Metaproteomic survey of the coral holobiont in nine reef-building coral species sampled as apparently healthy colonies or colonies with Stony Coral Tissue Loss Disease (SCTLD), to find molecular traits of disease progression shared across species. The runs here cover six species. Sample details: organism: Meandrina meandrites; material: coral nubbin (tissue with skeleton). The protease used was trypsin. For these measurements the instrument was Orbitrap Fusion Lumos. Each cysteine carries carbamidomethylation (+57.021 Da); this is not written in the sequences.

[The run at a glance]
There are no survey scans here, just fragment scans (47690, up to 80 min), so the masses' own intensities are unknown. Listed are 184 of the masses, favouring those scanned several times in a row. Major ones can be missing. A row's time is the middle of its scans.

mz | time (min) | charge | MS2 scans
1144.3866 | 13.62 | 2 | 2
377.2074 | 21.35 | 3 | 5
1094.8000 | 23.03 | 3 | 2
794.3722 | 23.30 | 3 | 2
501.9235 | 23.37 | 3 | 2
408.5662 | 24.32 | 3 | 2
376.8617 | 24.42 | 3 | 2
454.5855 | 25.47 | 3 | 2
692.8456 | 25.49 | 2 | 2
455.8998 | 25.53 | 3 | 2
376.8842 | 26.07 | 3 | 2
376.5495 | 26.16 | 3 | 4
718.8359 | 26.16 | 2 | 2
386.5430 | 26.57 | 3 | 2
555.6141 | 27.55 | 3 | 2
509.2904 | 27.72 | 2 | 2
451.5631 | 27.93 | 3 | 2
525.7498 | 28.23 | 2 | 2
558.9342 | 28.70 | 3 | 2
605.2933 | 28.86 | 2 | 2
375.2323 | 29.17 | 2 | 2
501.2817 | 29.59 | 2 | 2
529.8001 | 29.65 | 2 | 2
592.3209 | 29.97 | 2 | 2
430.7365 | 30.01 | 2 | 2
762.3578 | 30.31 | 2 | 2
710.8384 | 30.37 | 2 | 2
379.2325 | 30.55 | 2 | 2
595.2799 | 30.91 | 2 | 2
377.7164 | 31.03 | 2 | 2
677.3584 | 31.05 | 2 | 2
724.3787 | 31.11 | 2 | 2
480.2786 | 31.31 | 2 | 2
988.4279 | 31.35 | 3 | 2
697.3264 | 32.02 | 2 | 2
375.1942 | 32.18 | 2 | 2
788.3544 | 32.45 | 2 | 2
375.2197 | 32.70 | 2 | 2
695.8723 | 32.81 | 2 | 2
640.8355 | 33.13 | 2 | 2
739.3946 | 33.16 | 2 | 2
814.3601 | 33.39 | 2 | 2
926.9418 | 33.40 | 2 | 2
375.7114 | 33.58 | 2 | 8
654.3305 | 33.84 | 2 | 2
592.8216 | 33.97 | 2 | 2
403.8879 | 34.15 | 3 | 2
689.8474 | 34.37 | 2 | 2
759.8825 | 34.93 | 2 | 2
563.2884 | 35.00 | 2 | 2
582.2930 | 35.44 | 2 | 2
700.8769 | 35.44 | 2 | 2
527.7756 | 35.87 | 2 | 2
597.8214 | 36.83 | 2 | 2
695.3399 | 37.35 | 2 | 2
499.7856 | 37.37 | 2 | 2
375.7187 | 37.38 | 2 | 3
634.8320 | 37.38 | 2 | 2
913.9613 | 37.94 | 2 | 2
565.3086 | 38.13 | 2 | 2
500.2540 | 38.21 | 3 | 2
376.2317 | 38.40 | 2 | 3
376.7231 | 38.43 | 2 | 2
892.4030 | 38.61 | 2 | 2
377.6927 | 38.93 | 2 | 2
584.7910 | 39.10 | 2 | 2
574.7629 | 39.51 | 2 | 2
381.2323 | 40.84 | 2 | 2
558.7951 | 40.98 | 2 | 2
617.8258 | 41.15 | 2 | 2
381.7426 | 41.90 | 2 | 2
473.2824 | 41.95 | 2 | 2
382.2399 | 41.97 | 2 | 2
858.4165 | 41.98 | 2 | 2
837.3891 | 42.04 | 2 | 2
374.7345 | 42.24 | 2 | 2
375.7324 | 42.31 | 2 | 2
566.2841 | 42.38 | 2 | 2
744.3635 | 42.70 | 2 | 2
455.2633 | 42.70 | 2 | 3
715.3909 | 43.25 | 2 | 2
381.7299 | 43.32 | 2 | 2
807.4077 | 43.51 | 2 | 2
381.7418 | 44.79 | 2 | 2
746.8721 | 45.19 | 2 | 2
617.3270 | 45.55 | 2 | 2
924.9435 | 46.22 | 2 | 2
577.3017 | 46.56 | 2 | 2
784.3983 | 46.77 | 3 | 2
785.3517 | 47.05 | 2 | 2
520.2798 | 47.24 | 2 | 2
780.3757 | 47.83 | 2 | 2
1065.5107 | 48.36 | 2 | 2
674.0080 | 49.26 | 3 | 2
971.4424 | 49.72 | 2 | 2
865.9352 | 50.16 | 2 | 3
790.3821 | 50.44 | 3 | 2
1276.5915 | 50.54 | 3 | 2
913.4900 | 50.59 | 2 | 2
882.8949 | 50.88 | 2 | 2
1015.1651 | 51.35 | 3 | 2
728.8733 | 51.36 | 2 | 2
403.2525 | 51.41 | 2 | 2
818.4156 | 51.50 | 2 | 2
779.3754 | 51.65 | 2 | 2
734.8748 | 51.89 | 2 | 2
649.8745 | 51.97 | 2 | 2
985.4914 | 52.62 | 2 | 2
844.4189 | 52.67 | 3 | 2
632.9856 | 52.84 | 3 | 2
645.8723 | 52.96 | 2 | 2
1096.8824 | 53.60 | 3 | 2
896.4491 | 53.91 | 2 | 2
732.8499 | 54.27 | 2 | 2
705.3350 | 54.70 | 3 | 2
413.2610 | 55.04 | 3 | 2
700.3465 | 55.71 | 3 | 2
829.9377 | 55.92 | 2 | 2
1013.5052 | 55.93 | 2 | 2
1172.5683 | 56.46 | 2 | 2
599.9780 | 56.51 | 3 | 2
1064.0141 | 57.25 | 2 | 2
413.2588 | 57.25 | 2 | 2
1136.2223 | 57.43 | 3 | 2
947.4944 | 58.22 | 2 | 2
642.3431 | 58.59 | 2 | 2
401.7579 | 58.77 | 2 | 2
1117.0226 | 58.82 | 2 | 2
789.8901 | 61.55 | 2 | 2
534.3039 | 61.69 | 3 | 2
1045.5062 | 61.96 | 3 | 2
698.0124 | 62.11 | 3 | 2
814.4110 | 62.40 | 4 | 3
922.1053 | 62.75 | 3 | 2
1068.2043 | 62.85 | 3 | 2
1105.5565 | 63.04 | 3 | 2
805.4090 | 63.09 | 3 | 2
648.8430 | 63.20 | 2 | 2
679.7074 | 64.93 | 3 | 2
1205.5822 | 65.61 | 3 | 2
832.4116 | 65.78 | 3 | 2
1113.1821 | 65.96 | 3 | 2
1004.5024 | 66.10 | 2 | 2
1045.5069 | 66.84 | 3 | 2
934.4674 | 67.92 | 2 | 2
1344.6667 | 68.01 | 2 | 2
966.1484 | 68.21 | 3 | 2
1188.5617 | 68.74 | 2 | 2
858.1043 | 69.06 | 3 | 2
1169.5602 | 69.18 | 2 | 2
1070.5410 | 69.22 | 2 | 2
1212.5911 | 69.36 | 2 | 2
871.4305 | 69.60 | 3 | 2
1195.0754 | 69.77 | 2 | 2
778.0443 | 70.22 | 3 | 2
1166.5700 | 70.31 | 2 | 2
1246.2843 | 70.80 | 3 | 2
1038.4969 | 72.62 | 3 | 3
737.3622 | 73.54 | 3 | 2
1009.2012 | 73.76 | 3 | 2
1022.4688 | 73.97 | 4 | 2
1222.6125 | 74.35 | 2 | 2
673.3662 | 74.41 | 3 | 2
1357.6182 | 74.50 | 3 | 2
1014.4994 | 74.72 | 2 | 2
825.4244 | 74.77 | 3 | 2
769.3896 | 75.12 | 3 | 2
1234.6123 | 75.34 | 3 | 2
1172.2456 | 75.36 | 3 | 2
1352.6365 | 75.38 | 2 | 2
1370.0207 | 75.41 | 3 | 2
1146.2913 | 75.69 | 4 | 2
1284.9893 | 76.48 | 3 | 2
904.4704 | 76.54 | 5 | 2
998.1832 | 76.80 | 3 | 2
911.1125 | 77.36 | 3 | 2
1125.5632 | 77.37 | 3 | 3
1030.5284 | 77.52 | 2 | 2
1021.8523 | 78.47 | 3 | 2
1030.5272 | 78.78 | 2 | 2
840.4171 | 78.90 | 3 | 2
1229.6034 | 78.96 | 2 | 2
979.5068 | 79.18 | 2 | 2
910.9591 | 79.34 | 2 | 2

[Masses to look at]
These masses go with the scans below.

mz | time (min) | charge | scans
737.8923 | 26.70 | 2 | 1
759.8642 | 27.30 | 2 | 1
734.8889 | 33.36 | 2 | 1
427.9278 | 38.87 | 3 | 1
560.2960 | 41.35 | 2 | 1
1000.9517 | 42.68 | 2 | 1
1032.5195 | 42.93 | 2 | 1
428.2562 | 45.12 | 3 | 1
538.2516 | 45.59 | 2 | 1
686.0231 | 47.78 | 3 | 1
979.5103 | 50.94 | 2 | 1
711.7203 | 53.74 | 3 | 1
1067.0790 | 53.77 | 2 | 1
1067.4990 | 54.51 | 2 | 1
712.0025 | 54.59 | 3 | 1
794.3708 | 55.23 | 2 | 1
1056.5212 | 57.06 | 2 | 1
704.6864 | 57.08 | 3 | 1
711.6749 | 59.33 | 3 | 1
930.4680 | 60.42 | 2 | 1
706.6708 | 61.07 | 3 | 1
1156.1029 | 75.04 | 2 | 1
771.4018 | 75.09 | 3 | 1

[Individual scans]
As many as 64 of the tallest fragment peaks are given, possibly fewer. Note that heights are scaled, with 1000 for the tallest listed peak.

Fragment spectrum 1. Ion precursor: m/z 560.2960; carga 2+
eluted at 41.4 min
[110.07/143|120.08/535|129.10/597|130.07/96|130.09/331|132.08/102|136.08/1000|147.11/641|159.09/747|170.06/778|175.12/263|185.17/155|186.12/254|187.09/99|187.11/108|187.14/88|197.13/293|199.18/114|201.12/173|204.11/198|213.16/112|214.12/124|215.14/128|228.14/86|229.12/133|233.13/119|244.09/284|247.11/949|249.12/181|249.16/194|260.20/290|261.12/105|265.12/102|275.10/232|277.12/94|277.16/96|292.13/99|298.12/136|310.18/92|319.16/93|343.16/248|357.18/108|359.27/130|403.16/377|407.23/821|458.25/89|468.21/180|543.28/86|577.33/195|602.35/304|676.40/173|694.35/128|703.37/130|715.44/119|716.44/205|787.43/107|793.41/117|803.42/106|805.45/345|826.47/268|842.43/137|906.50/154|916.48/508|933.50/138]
Peak labels:
y1-H2O 129.10
y1-NH3 130.09
immonium Y 136.08
y1 147.11
immonium W 159.09
b2-NH3 298.12
y2 310.18
internal-QEV 357.18
y3 407.23
y8-H2O 2+ 458.25
y5 577.33
y6 676.40
y7-H2O 787.43
y7 805.45
y8-NH3 916.48
y8 933.50
Proposed sequence: WQEVGLPYK (confidence 0.99)

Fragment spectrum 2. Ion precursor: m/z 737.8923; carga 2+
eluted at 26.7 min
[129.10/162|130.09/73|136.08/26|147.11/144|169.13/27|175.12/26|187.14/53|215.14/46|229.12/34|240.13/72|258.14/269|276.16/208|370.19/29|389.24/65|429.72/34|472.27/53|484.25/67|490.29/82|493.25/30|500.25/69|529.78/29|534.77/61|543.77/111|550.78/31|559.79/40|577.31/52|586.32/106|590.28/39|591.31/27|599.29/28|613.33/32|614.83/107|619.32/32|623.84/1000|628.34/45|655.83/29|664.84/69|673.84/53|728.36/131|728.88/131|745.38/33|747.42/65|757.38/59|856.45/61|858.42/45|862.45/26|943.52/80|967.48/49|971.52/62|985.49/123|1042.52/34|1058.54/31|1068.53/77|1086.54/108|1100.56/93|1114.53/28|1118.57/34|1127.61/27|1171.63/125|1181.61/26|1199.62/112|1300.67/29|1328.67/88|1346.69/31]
Peak labels:
y1-H2O 129.10
y1-NH3 130.09
y1 147.11
internal-TL-CO 187.14
internal-TL 215.14
b2 229.12
y2-H2O 258.14
y2 276.16
y3 389.24
b8-H2O 2+ 484.25
y4 490.29
b8 2+ 493.25
internal-DLRD 500.25
b9-H2O 2+ 534.77
b9 2+ 543.77
b10-H2O 2+ 591.31
b5 613.33
y10-H2O 2+ 614.83
y10 2+ 623.84
b11-H2O 2+ 655.83
b11 2+ 664.84
b6 728.36
precursor-H2O 2+ 728.88
y6 747.42
b7 856.45
y7 862.45
b8-H2O 967.48
b8 985.49
a9 1058.54
b9-H2O 1068.53
b9 1086.54
a10 1171.63
b10-H2O 1181.61
b10 1199.62
a11 1300.67
b11 1328.67
Proposed sequence: LDLRDDKETLEK (confidence 0.99)

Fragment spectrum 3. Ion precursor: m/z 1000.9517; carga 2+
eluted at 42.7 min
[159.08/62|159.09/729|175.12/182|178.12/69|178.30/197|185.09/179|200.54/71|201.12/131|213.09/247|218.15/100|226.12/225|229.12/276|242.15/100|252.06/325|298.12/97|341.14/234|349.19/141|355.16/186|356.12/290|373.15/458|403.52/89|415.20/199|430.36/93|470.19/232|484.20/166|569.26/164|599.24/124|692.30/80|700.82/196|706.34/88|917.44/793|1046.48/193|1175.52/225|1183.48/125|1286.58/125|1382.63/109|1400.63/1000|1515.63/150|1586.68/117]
Peak labels: none made
Proposed sequence: none found

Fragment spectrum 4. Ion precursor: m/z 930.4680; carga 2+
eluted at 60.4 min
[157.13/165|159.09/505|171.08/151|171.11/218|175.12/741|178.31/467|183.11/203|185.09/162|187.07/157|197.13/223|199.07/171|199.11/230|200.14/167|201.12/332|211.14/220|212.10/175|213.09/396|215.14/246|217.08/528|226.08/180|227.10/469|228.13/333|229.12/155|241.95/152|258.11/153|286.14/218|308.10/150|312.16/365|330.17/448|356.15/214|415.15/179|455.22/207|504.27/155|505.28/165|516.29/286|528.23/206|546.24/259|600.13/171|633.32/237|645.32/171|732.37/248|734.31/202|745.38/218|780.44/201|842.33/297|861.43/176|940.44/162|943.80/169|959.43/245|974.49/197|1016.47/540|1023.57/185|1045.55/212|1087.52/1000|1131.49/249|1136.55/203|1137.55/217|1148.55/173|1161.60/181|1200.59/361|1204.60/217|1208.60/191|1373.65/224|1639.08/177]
Peak labels:
b2-H2O 199.07
b2 217.08
b3-H2O 312.16
b3 330.17
internal-PEE 356.15
internal-PEEV 455.22
y4 504.27
y4 M+1 505.28
b5-H2O 528.23
b5 546.24
y5 633.32
y6 732.37
y7 861.43
y9 1087.52
y10 1200.59
b11-H2O 1208.60
Proposed sequence: TDLSEILPEEVEEEVK picked at isotope +1 (confidence 0.99)

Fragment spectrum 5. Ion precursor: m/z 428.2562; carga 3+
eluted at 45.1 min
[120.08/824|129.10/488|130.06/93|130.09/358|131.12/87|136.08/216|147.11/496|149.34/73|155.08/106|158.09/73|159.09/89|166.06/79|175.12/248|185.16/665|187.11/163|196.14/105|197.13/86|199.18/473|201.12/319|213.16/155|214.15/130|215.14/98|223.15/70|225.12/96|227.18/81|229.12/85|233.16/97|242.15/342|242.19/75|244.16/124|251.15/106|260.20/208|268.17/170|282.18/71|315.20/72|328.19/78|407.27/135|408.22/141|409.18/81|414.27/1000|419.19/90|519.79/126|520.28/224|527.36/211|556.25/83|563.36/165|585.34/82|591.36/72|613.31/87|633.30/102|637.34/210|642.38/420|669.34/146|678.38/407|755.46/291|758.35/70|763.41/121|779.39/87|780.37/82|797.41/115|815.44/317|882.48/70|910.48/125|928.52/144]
Peak labels:
immonium F 120.08
y1-H2O 129.10
y1-NH3 130.09
y1 147.11
a2 199.18
b2 227.18
y2-H2O 242.19
y2 260.20
y5 2+ 282.18
y3 407.27
y7 2+ 408.22
internal-HN(+0.98)GV 409.18
internal-N(+0.98)GVF 419.19
y9-NH3 2+ 520.28
y5 563.36
y10 2+ 585.34
y6 678.38
y7 815.44
y8 928.52
Proposed sequence: LLQIHN(+0.98)GVFIK (confidence 0.99)

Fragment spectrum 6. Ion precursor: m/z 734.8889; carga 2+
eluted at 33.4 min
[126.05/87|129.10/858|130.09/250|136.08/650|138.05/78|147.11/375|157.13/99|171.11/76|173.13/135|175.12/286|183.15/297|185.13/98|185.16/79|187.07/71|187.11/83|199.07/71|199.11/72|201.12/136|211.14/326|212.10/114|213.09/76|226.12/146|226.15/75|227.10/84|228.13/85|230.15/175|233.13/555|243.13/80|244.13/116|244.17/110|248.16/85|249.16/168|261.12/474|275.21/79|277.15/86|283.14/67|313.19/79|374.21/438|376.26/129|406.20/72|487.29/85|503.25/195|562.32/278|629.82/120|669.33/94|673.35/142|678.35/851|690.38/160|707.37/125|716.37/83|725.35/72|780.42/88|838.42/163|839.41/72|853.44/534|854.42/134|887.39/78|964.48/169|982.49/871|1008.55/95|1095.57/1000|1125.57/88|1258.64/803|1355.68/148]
Peak labels:
y1-H2O 129.10
y1-NH3 130.09
immonium Y 136.08
y1 147.11
a2 183.15
internal-GE 187.07
b2 211.14
internal-TK 230.15
internal-PY-CO 233.13
internal-IE 243.13
internal-YI-CO 249.16
internal-PY 261.12
y2 275.21
internal-YI 277.15
b3 374.21
y3 376.26
internal-YIE 406.20
b4 487.29
internal-PYIE 503.25
y5 562.32
y10 2+ 629.82
y11-H2O 2+ 669.33
y6-NH3 673.35
y11 2+ 678.35
y6 690.38
y7 853.44
b8 964.48
y8 982.49
y9 1095.57
y10 1258.64
y11 1355.68
Proposed sequence: LPYIEYQGETKK (confidence 0.99)

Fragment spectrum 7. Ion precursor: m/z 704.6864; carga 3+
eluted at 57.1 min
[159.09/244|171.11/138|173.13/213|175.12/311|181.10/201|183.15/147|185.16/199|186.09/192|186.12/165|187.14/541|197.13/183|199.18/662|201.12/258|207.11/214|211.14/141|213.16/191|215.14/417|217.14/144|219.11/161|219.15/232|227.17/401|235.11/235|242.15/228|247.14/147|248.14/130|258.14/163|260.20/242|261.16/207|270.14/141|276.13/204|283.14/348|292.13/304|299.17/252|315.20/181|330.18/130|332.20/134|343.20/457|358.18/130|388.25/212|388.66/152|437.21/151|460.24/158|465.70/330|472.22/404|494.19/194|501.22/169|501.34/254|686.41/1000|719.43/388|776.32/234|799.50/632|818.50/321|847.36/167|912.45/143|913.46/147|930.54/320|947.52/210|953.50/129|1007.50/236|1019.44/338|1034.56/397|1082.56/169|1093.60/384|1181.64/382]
Peak labels:
y2 260.20
internal-PGQ 283.14
b2 292.13
internal-IGQ 299.17
y5 2+ 315.20
y3 388.25
b4 494.19
y4 501.34
y6 686.41
b7 776.32
y7 799.50
b8 847.36
y8 930.54
b10 1019.44
y9 1093.60
Proposed sequence: YQSDPGQATAYMIGQLQIK (confidence 0.99)

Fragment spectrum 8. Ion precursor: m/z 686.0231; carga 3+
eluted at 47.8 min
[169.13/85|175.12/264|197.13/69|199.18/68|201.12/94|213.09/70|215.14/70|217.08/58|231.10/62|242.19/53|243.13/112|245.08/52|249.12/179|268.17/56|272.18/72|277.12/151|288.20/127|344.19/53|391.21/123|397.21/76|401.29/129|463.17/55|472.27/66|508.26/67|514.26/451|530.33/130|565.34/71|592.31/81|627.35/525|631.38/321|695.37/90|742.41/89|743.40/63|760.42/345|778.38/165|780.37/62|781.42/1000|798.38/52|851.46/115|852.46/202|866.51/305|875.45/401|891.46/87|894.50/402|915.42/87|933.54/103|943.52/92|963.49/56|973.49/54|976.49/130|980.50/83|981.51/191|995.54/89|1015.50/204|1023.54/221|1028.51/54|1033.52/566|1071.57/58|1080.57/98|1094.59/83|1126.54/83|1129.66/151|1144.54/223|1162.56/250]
Peak labels:
y1 175.12
internal-ET-H2O 213.09
internal-LE-CO 215.14
internal-TD 217.08
internal-ET 231.10
internal-LE 243.13
internal-ED 245.08
b4-NH3 2+ 249.12
internal-LPG 268.17
y2 288.20
b7 2+ 391.21
internal-PGLE 397.21
y3 401.29
y9-H2O 2+ 508.26
b4 514.26
y4 530.33
b5 627.35
y5 631.38
y6-H2O 742.41
y6-NH3 743.40
y6 760.42
b7 781.42
a8 866.51
y7 875.45
b8 894.50
y8 976.49
y9-H2O 1015.50
b9 1023.54
y9 1033.52
b10 1080.57
y10-H2O 1144.54
y10 1162.56
Proposed sequence: IREDLPGLEGTDETELIR (confidence 0.99)

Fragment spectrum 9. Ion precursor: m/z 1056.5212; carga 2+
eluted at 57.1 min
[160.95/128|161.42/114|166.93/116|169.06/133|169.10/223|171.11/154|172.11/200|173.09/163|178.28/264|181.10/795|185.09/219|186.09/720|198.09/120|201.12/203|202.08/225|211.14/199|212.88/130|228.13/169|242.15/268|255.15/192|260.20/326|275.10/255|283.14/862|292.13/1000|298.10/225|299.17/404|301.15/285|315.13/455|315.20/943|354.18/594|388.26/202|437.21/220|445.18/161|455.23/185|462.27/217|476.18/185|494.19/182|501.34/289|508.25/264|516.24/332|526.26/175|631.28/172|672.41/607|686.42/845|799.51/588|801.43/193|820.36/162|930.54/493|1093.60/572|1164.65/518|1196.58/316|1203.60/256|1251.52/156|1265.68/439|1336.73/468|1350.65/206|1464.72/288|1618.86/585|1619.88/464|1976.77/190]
The same neutral mass as scan 7, in a different charge state and at about the same time. Shared peaks include that scan's b4, y2, y3, y4, y6, y7, y8 and y9.
Peak labels:
y2 260.20
b2-NH3 275.10
internal-PGQ 283.14
b2 292.13
internal-IGQ 299.17
internal-QAT 301.15
internal-PGQA 354.18
y3 388.26
internal-PGQAT 455.23
b4-H2O 476.18
b4 494.19
y4 501.34
internal-PGQATA 526.26
y6 686.42
y7 799.51
y15-NH3 2+ 801.43
y8 930.54
y9 1093.60
y10 1164.65
y11 1265.68
y12 1336.73
y15 1618.86
Proposed sequence: YQSDPGQATAYMIGQLQIK (confidence 0.90)

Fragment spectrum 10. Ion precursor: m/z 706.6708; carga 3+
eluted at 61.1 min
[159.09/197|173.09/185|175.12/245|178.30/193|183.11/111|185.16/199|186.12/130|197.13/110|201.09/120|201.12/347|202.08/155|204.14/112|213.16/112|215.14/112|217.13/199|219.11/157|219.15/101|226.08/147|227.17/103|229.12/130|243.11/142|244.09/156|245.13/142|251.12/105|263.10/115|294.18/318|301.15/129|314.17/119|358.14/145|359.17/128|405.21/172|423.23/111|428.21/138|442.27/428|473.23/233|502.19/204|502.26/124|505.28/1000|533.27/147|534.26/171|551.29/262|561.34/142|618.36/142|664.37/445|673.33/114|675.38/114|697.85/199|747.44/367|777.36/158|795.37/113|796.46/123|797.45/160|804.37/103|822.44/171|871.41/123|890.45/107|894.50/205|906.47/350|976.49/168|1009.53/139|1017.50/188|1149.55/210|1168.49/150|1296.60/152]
Peak labels:
b2 173.09
y2 294.18
internal-SNV 301.15
internal-DQN 358.14
y3-H2O 405.21
y3 423.23
b5 473.23
y4-H2O 533.27
y4-NH3 534.26
y4 551.29
y5 664.37
b7-H2O 673.33
b8-H2O 804.37
y7 906.47
y8-NH3 1017.50
y9 1149.55
y10 1296.60
Proposed sequence: ATSNVFAMFDQNQIQEFK (confidence 0.99)

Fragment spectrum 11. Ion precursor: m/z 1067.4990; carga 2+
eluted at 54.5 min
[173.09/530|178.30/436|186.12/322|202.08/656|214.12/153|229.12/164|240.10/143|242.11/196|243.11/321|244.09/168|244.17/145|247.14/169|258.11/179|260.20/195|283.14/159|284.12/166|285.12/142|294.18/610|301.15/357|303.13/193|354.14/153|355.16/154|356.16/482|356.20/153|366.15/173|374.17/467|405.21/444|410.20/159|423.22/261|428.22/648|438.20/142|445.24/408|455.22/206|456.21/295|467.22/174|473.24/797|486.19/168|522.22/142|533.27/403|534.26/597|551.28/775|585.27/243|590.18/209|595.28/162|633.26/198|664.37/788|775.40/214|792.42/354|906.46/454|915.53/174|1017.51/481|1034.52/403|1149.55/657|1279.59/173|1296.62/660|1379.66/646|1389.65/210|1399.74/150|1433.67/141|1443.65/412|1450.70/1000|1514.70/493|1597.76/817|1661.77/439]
Against scan 10, this peptide measures about 15.99 Da heavier. Shared peaks include that scan's b5, y2, y3, y4, y5, y7, y9 and y10.
Peak labels:
b2 173.09
internal-NV-CO 186.12
internal-SN 202.08
internal-NV 214.12
internal-QE-H2O 240.10
b3-H2O 242.11
internal-QN 243.11
internal-DQ 244.09
internal-VF 247.14
internal-QE 258.11
internal-SNV-H2O 283.14
internal-TSN-H2O 285.12
y2 294.18
internal-SNV 301.15
internal-TSN 303.13
b4-H2O 356.16
internal-FAM(+15.99) 366.15
b4 374.17
y3-H2O 405.21
y3 423.22
a5 445.24
b5-H2O 455.22
b5-NH3 456.21
b5 473.24
y4-H2O 533.27
y4-NH3 534.26
y4 551.28
y5 664.37
y6-NH3 775.40
y6 792.42
y7 906.46
y8-NH3 1017.51
y8 1034.52
y9 1149.55
y10-NH3 1279.59
y10 1296.62
y11-CH4SO 1379.66
y11 1443.65
y12-CH4SO 1450.70
y12 1514.70
y13-CH4SO 1597.76
y13 1661.77
Proposed sequence: ATSNVFAM(+15.99)FDQNQIQEFK (confidence 0.99)

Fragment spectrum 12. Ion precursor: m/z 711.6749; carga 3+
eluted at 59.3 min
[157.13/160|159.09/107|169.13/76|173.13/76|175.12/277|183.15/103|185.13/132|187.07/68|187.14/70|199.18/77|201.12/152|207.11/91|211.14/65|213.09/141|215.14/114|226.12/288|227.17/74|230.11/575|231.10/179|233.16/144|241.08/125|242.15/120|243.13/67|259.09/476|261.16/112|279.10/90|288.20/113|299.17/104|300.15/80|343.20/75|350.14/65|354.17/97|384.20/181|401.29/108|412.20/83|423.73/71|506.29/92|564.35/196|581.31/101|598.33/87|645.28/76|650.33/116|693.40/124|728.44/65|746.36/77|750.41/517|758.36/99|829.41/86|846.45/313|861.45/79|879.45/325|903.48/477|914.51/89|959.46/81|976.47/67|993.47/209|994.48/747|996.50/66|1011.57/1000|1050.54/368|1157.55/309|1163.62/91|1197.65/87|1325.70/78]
Peak labels:
y1 175.12
y2 288.20
internal-GEY 350.14
y3 401.29
y4 564.35
y5 693.40
y6 750.41
y7-H2O 861.45
y7 879.45
y8-H2O 976.47
y8 994.48
y9 1157.55
Proposed sequence: VADVIEEAFYDEGEYIIR picked at isotope +2 (confidence 0.90)

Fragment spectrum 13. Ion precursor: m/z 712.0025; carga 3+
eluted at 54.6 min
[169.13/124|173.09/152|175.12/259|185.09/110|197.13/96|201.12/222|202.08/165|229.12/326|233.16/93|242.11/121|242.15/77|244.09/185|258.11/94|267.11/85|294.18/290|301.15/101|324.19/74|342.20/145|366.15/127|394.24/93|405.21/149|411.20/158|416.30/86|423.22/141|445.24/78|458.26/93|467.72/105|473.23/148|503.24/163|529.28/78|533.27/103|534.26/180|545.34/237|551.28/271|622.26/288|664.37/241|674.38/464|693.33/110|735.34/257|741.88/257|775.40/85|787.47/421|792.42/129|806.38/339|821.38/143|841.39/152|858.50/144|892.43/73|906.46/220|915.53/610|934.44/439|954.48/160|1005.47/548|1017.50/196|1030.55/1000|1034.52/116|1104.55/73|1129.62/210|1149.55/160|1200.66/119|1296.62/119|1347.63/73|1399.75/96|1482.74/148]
The same neutral mass as scan 11, at another charge and at about the same time. Shared peaks include scan 11's y3, y4, y5, y6, y7, y8, y9 and y10.
Peak labels:
b2 173.09
b3-H2O 242.11
y2 294.18
internal-SNV 301.15
internal-FAM(+15.99) 366.15
y3-H2O 405.21
y3 423.22
a5 445.24
b5 473.23
y4-H2O 533.27
y4-NH3 534.26
y4 551.28
y5 664.37
y6-NH3 775.40
y6 792.42
y7 906.46
y8-NH3 1017.50
y8 1034.52
y9 1149.55
y10 1296.62
Proposed sequence: ATSNVFAM(+15.99)FDQNQIQEFK (confidence 0.99)

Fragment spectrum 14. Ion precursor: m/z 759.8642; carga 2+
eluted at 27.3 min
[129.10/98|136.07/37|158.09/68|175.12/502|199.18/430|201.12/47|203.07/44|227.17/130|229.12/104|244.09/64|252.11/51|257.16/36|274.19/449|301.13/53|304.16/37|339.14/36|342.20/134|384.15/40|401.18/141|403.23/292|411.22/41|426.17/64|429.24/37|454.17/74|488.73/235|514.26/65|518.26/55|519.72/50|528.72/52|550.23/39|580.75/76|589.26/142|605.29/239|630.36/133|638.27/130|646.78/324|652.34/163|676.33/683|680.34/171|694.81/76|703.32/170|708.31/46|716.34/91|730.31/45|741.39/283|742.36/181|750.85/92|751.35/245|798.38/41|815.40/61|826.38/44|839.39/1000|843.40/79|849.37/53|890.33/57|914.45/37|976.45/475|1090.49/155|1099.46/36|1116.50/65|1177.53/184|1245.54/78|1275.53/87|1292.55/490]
Peak labels: none made
Proposed sequence: not identified

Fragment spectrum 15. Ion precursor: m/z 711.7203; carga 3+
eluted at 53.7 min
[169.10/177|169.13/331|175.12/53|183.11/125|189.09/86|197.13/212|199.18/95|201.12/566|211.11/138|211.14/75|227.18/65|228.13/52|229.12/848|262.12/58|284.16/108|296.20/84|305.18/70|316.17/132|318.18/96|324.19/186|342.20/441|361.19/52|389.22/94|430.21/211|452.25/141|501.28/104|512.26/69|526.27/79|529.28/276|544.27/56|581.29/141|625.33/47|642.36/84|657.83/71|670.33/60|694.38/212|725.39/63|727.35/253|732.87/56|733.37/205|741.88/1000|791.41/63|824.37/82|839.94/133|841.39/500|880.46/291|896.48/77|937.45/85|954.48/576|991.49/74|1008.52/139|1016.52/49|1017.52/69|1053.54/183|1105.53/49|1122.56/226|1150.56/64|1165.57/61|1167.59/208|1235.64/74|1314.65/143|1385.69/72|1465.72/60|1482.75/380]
Peak labels:
internal-PA 169.10
internal-PV-CO 169.13
internal-PV 197.13
internal-IL-CO 199.18
a2 201.12
b2-H2O 211.11
internal-LP 211.14
internal-IL 227.18
internal-IN 228.13
b2 229.12
internal-FN 262.12
internal-PAF 316.17
y3 318.18
b3-H2O 324.19
b3 342.20
internal-FNV 361.19
y4 389.22
internal-PAFN 430.21
y5 526.27
internal-PAFNV 529.28
internal-PAFNVI 642.36
y13 2+ 657.83
y7 670.33
y8 727.35
y15-H2O 2+ 732.87
y15-NH3 2+ 733.37
y15 2+ 741.88
y16 2+ 791.41
y9-NH3 824.37
y17 2+ 839.94
y9 841.39
y18 2+ 896.48
y10-NH3 937.45
y10 954.48
y11 1053.54
y12-NH3 1150.56
y12 1167.59
y13 1314.65
y14 1385.69
y15-NH3 1465.72
y15 1482.75
Proposed sequence: EVILPVPAFNVINGGSHAGNK (confidence 0.99)

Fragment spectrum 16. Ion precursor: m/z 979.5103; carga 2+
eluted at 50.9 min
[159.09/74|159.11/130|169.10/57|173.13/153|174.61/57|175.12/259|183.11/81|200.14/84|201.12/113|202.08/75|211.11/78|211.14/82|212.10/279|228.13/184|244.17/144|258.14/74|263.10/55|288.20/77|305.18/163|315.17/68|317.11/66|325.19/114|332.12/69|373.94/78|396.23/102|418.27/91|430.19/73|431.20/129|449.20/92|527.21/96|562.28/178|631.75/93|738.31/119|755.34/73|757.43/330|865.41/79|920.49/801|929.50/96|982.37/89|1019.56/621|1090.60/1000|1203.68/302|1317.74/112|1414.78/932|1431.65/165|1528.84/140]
Peak labels:
a2 200.14
internal-NS 202.08
b2-NH3 211.11
internal-NP 212.10
b2 228.13
y2 288.20
b3 315.17
internal-NSD 317.11
internal-PNL 325.19
internal-PNLA 396.23
b4 430.19
b5-NH3 527.21
b7-NH3 738.31
b7 755.34
y7 757.43
y8 920.49
y9 1019.56
y10 1090.60
y11 1203.68
y12 1317.74
y13 1414.78
y14 1528.84
Proposed sequence: LNSDNPNLAVYGNLANVR(+14.02) (confidence 0.30)

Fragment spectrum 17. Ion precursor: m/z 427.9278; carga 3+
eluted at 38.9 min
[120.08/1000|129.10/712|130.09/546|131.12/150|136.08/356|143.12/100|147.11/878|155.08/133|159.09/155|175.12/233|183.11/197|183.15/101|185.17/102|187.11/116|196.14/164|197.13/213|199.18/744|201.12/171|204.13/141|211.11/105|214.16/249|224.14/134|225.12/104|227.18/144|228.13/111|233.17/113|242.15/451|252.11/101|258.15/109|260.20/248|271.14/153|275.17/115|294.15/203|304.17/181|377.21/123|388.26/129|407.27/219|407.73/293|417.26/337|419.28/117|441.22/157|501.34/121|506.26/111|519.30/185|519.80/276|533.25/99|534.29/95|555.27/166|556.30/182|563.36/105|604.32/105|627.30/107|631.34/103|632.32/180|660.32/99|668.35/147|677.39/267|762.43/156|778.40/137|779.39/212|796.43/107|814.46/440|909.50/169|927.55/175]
Relative to scan 5, this peptide measures about 0.99 Da lighter. Shared peaks include scan 5's b2, y1, y2, y3 and y5. Moved by the same mass, divided by the ion's charge: that scan's y6 to 677.39, y7 to 814.46, y7 2+ to 407.73, y8 to 927.55.
Peak labels:
immonium F 120.08
y1-H2O 129.10
y1-NH3 130.09
y1 147.11
a2 199.18
y3 2+ 204.13
b2 227.18
y2 260.20
internal-NGV 271.14
y3 407.27
y7 2+ 407.73
y9-NH3 2+ 519.80
y5 563.36
y6 677.39
y7 814.46
y8 927.55
Proposed sequence: LLQIHNGVFIK (confidence 0.99)

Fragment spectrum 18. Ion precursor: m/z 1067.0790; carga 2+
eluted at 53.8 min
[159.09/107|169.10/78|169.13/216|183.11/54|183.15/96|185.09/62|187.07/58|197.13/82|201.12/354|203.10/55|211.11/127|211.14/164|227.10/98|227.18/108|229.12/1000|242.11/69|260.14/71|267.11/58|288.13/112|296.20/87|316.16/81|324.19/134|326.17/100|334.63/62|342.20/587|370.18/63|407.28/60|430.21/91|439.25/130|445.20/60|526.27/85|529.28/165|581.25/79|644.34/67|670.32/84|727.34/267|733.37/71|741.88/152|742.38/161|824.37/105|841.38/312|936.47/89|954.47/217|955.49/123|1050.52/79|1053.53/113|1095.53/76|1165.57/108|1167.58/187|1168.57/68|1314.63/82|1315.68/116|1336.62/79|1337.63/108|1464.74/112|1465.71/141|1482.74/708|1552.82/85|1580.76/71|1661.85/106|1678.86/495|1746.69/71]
Same neutral mass as scan 15, in a different charge state and at about the same time. The peaks in common include that scan's y8, y9, y10, y11, y12, y13, y15 and y15 2+.
Peak labels:
internal-PA 169.10
internal-PV-CO 169.13
internal-LP-CO 183.15
internal-PV 197.13
a2 201.12
b2-H2O 211.11
internal-LP 211.14
internal-IL 227.18
b2 229.12
internal-PAF 316.16
b3-H2O 324.19
b3 342.20
y5 526.27
internal-PAFNV 529.28
y7 670.32
y8 727.34
y15-NH3 2+ 733.37
y15 2+ 741.88
y15 2+ M+1 742.38
y9-NH3 824.37
y9 841.38
y10-H2O 936.47
y10 954.47
y11 1053.53
y12 1167.58
y13 1314.63
y15-H2O 1464.74
y15-NH3 1465.71
y15 1482.74
y17-NH3 1661.85
y17 1678.86
Proposed sequence: EVILPVPAFNVINGGSHAGNK (confidence 0.99)

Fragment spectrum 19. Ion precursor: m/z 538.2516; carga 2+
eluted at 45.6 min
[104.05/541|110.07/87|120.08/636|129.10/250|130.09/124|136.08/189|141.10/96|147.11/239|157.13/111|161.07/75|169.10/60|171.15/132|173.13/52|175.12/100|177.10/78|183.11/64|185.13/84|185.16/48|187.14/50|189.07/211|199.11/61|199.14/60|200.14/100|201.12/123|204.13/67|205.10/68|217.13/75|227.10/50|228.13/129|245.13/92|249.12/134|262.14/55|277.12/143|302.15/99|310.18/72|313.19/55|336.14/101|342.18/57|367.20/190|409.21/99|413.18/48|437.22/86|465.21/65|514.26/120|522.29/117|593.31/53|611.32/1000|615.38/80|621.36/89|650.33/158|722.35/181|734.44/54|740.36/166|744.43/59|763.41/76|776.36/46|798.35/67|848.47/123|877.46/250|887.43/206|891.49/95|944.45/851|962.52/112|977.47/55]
Peak labels:
immonium M 104.05
immonium F 120.08
y1-H2O 129.10
y1-NH3 130.09
immonium Y 136.08
y1 147.11
a2 161.07
internal-GF-CO 177.10
b2 189.07
internal-EP-CO 199.11
internal-GF 205.10
internal-PF-CO 217.13
internal-EP 227.10
internal-PF 245.13
y4-NH3 2+ 249.12
internal-FE 277.12
internal-PFG 302.15
y2 310.18
b3 336.14
y3 367.20
internal-PFGY 465.21
y4 514.26
y5 611.32
y6-H2O 722.35
y6 740.36
y7 887.43
y8 944.45
Proposed sequence: MGFEPFGYK (confidence 0.99)

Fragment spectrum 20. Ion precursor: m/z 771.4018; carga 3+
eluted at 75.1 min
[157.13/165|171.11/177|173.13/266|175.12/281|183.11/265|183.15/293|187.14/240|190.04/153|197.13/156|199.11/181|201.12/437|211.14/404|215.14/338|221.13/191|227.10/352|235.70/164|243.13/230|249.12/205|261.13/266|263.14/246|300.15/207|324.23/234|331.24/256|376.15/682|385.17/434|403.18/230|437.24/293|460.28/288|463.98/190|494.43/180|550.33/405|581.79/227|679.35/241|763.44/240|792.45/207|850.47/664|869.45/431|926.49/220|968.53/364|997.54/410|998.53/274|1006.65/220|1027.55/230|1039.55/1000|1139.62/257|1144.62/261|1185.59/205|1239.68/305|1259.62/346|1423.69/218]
Peak labels:
a2 215.14
b2 243.13
internal-VEA 300.15
internal-PLI 324.23
y3 331.24
internal-PYD 376.15
internal-LPEP 437.24
y4 460.28
internal-PEPLI 550.33
b6 679.35
y7 763.44
b7 792.45
y8 850.47
y9 997.54
y10 1144.62
y11 1259.62
Proposed sequence: ELPEPLIPYDFFSGFVEAIK picked at isotope +1 (confidence 0.99)

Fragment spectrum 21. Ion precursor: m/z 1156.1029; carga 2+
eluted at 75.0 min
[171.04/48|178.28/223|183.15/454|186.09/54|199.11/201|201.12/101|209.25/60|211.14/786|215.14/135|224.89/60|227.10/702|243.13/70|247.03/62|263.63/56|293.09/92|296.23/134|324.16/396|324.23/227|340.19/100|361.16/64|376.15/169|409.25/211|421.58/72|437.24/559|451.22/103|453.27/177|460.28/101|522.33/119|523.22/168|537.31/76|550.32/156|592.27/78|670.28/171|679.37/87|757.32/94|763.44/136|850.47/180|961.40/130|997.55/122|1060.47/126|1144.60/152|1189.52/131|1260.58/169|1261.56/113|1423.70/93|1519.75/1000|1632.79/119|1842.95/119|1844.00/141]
Peak labels:
a2 215.14
b2 243.13
internal-PEP 324.16
internal-PLI 324.23
b3 340.19
internal-PYD 376.15
internal-LPEP 437.24
b4-H2O 451.22
internal-EPLI 453.27
y4 460.28
internal-PYDF 523.22
internal-PEPLI 550.32
internal-PYDFF 670.28
b6 679.37
internal-PYDFFS 757.32
y7 763.44
y8 850.47
y9 997.55
y10 1144.60
y13 1519.75
y16 1842.95
Proposed sequence: ELPEPLIPYDFFSGFVEAIK (confidence 0.99)

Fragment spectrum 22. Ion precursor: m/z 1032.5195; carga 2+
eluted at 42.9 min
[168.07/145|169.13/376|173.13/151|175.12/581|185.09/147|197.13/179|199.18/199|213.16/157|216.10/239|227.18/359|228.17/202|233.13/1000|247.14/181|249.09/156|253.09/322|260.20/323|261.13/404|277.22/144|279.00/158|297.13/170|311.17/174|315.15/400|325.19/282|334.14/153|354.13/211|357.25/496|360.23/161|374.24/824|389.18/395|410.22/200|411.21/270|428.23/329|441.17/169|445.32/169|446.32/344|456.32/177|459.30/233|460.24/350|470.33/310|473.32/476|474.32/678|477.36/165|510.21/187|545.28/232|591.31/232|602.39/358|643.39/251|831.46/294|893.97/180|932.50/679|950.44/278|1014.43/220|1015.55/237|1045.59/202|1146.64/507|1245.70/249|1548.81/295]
Peak labels:
b2-CH4SO 197.13
a2 233.13
y2 260.20
b2 261.13
b3-CH4SO 325.19
b3 389.18
y4-H2O 456.32
y4 474.32
y6 602.39
y8 831.46
y9 932.50
y10 1045.59
y11 1146.64
y12 1245.70
Proposed sequence: M(+15.99)IQSGNGDVTITNDGATILK (confidence 0.99)

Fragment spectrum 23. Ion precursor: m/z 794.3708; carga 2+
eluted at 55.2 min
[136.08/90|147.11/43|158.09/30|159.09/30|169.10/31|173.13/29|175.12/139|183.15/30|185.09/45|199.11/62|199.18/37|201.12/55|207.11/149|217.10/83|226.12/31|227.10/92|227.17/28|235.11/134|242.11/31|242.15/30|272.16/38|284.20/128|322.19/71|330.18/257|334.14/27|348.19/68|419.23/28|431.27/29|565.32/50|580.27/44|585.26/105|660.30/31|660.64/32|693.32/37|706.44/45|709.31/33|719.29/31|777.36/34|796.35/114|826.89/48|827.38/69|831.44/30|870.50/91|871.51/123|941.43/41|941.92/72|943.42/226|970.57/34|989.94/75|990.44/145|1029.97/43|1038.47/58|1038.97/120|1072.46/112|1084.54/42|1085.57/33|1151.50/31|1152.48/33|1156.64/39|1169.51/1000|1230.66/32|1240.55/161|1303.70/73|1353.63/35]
Peak labels:
y1-NH3 158.09
internal-AP 169.10
internal-SL-CO 173.13
y1 175.12
internal-PE-CO 199.11
internal-SL 201.12
a2 207.11
b2-H2O 217.10
internal-PE 227.10
b2 235.11
internal-SLA 272.16
y2 322.19
b3-H2O 330.18
b3 348.19
b4 419.23
y4 580.27
y9 2+ 585.26
y5 709.31
internal-PEFSEE 719.29
y6 796.35
y7 943.42
y8 1072.46
y9-H2O 1151.50
y9-NH3 1152.48
y9 1169.51
y10 1240.55
y11 1353.63
Proposed sequence: FSLAPEFSEEEFR (confidence 0.99)

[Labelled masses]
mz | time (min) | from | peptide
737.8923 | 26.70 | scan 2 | LDLRDDKETLEK
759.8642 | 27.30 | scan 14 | unknown
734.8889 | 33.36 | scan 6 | LPYIEYQGETKK
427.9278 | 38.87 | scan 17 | LLQIHNGVFIK
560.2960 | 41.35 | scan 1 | WQEVGLPYK
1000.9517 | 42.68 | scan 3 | unknown
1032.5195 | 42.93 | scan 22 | M(+15.99)IQSGNGDVTITNDGATILK
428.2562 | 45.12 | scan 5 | LLQIHN(+0.98)GVFIK
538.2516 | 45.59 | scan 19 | MGFEPFGYK
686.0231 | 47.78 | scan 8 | IREDLPGLEGTDETELIR
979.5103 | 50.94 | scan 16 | LNSDNPNLAVYGNLANVR(+14.02) (only a guess)
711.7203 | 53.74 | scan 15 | EVILPVPAFNVINGGSHAGNK
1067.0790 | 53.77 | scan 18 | EVILPVPAFNVINGGSHAGNK
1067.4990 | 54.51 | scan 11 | ATSNVFAM(+15.99)FDQNQIQEFK
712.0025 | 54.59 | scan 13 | ATSNVFAM(+15.99)FDQNQIQEFK
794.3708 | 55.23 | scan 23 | FSLAPEFSEEEFR
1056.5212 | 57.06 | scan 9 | YQSDPGQATAYMIGQLQIK
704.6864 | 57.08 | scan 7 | YQSDPGQATAYMIGQLQIK
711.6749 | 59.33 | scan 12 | VADVIEEAFYDEGEYIIR picked at isotope +2
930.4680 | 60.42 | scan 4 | TDLSEILPEEVEEEVK picked at isotope +1
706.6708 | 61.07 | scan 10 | ATSNVFAMFDQNQIQEFK
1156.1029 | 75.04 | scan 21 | ELPEPLIPYDFFSGFVEAIK
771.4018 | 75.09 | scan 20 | ELPEPLIPYDFFSGFVEAIK picked at isotope +1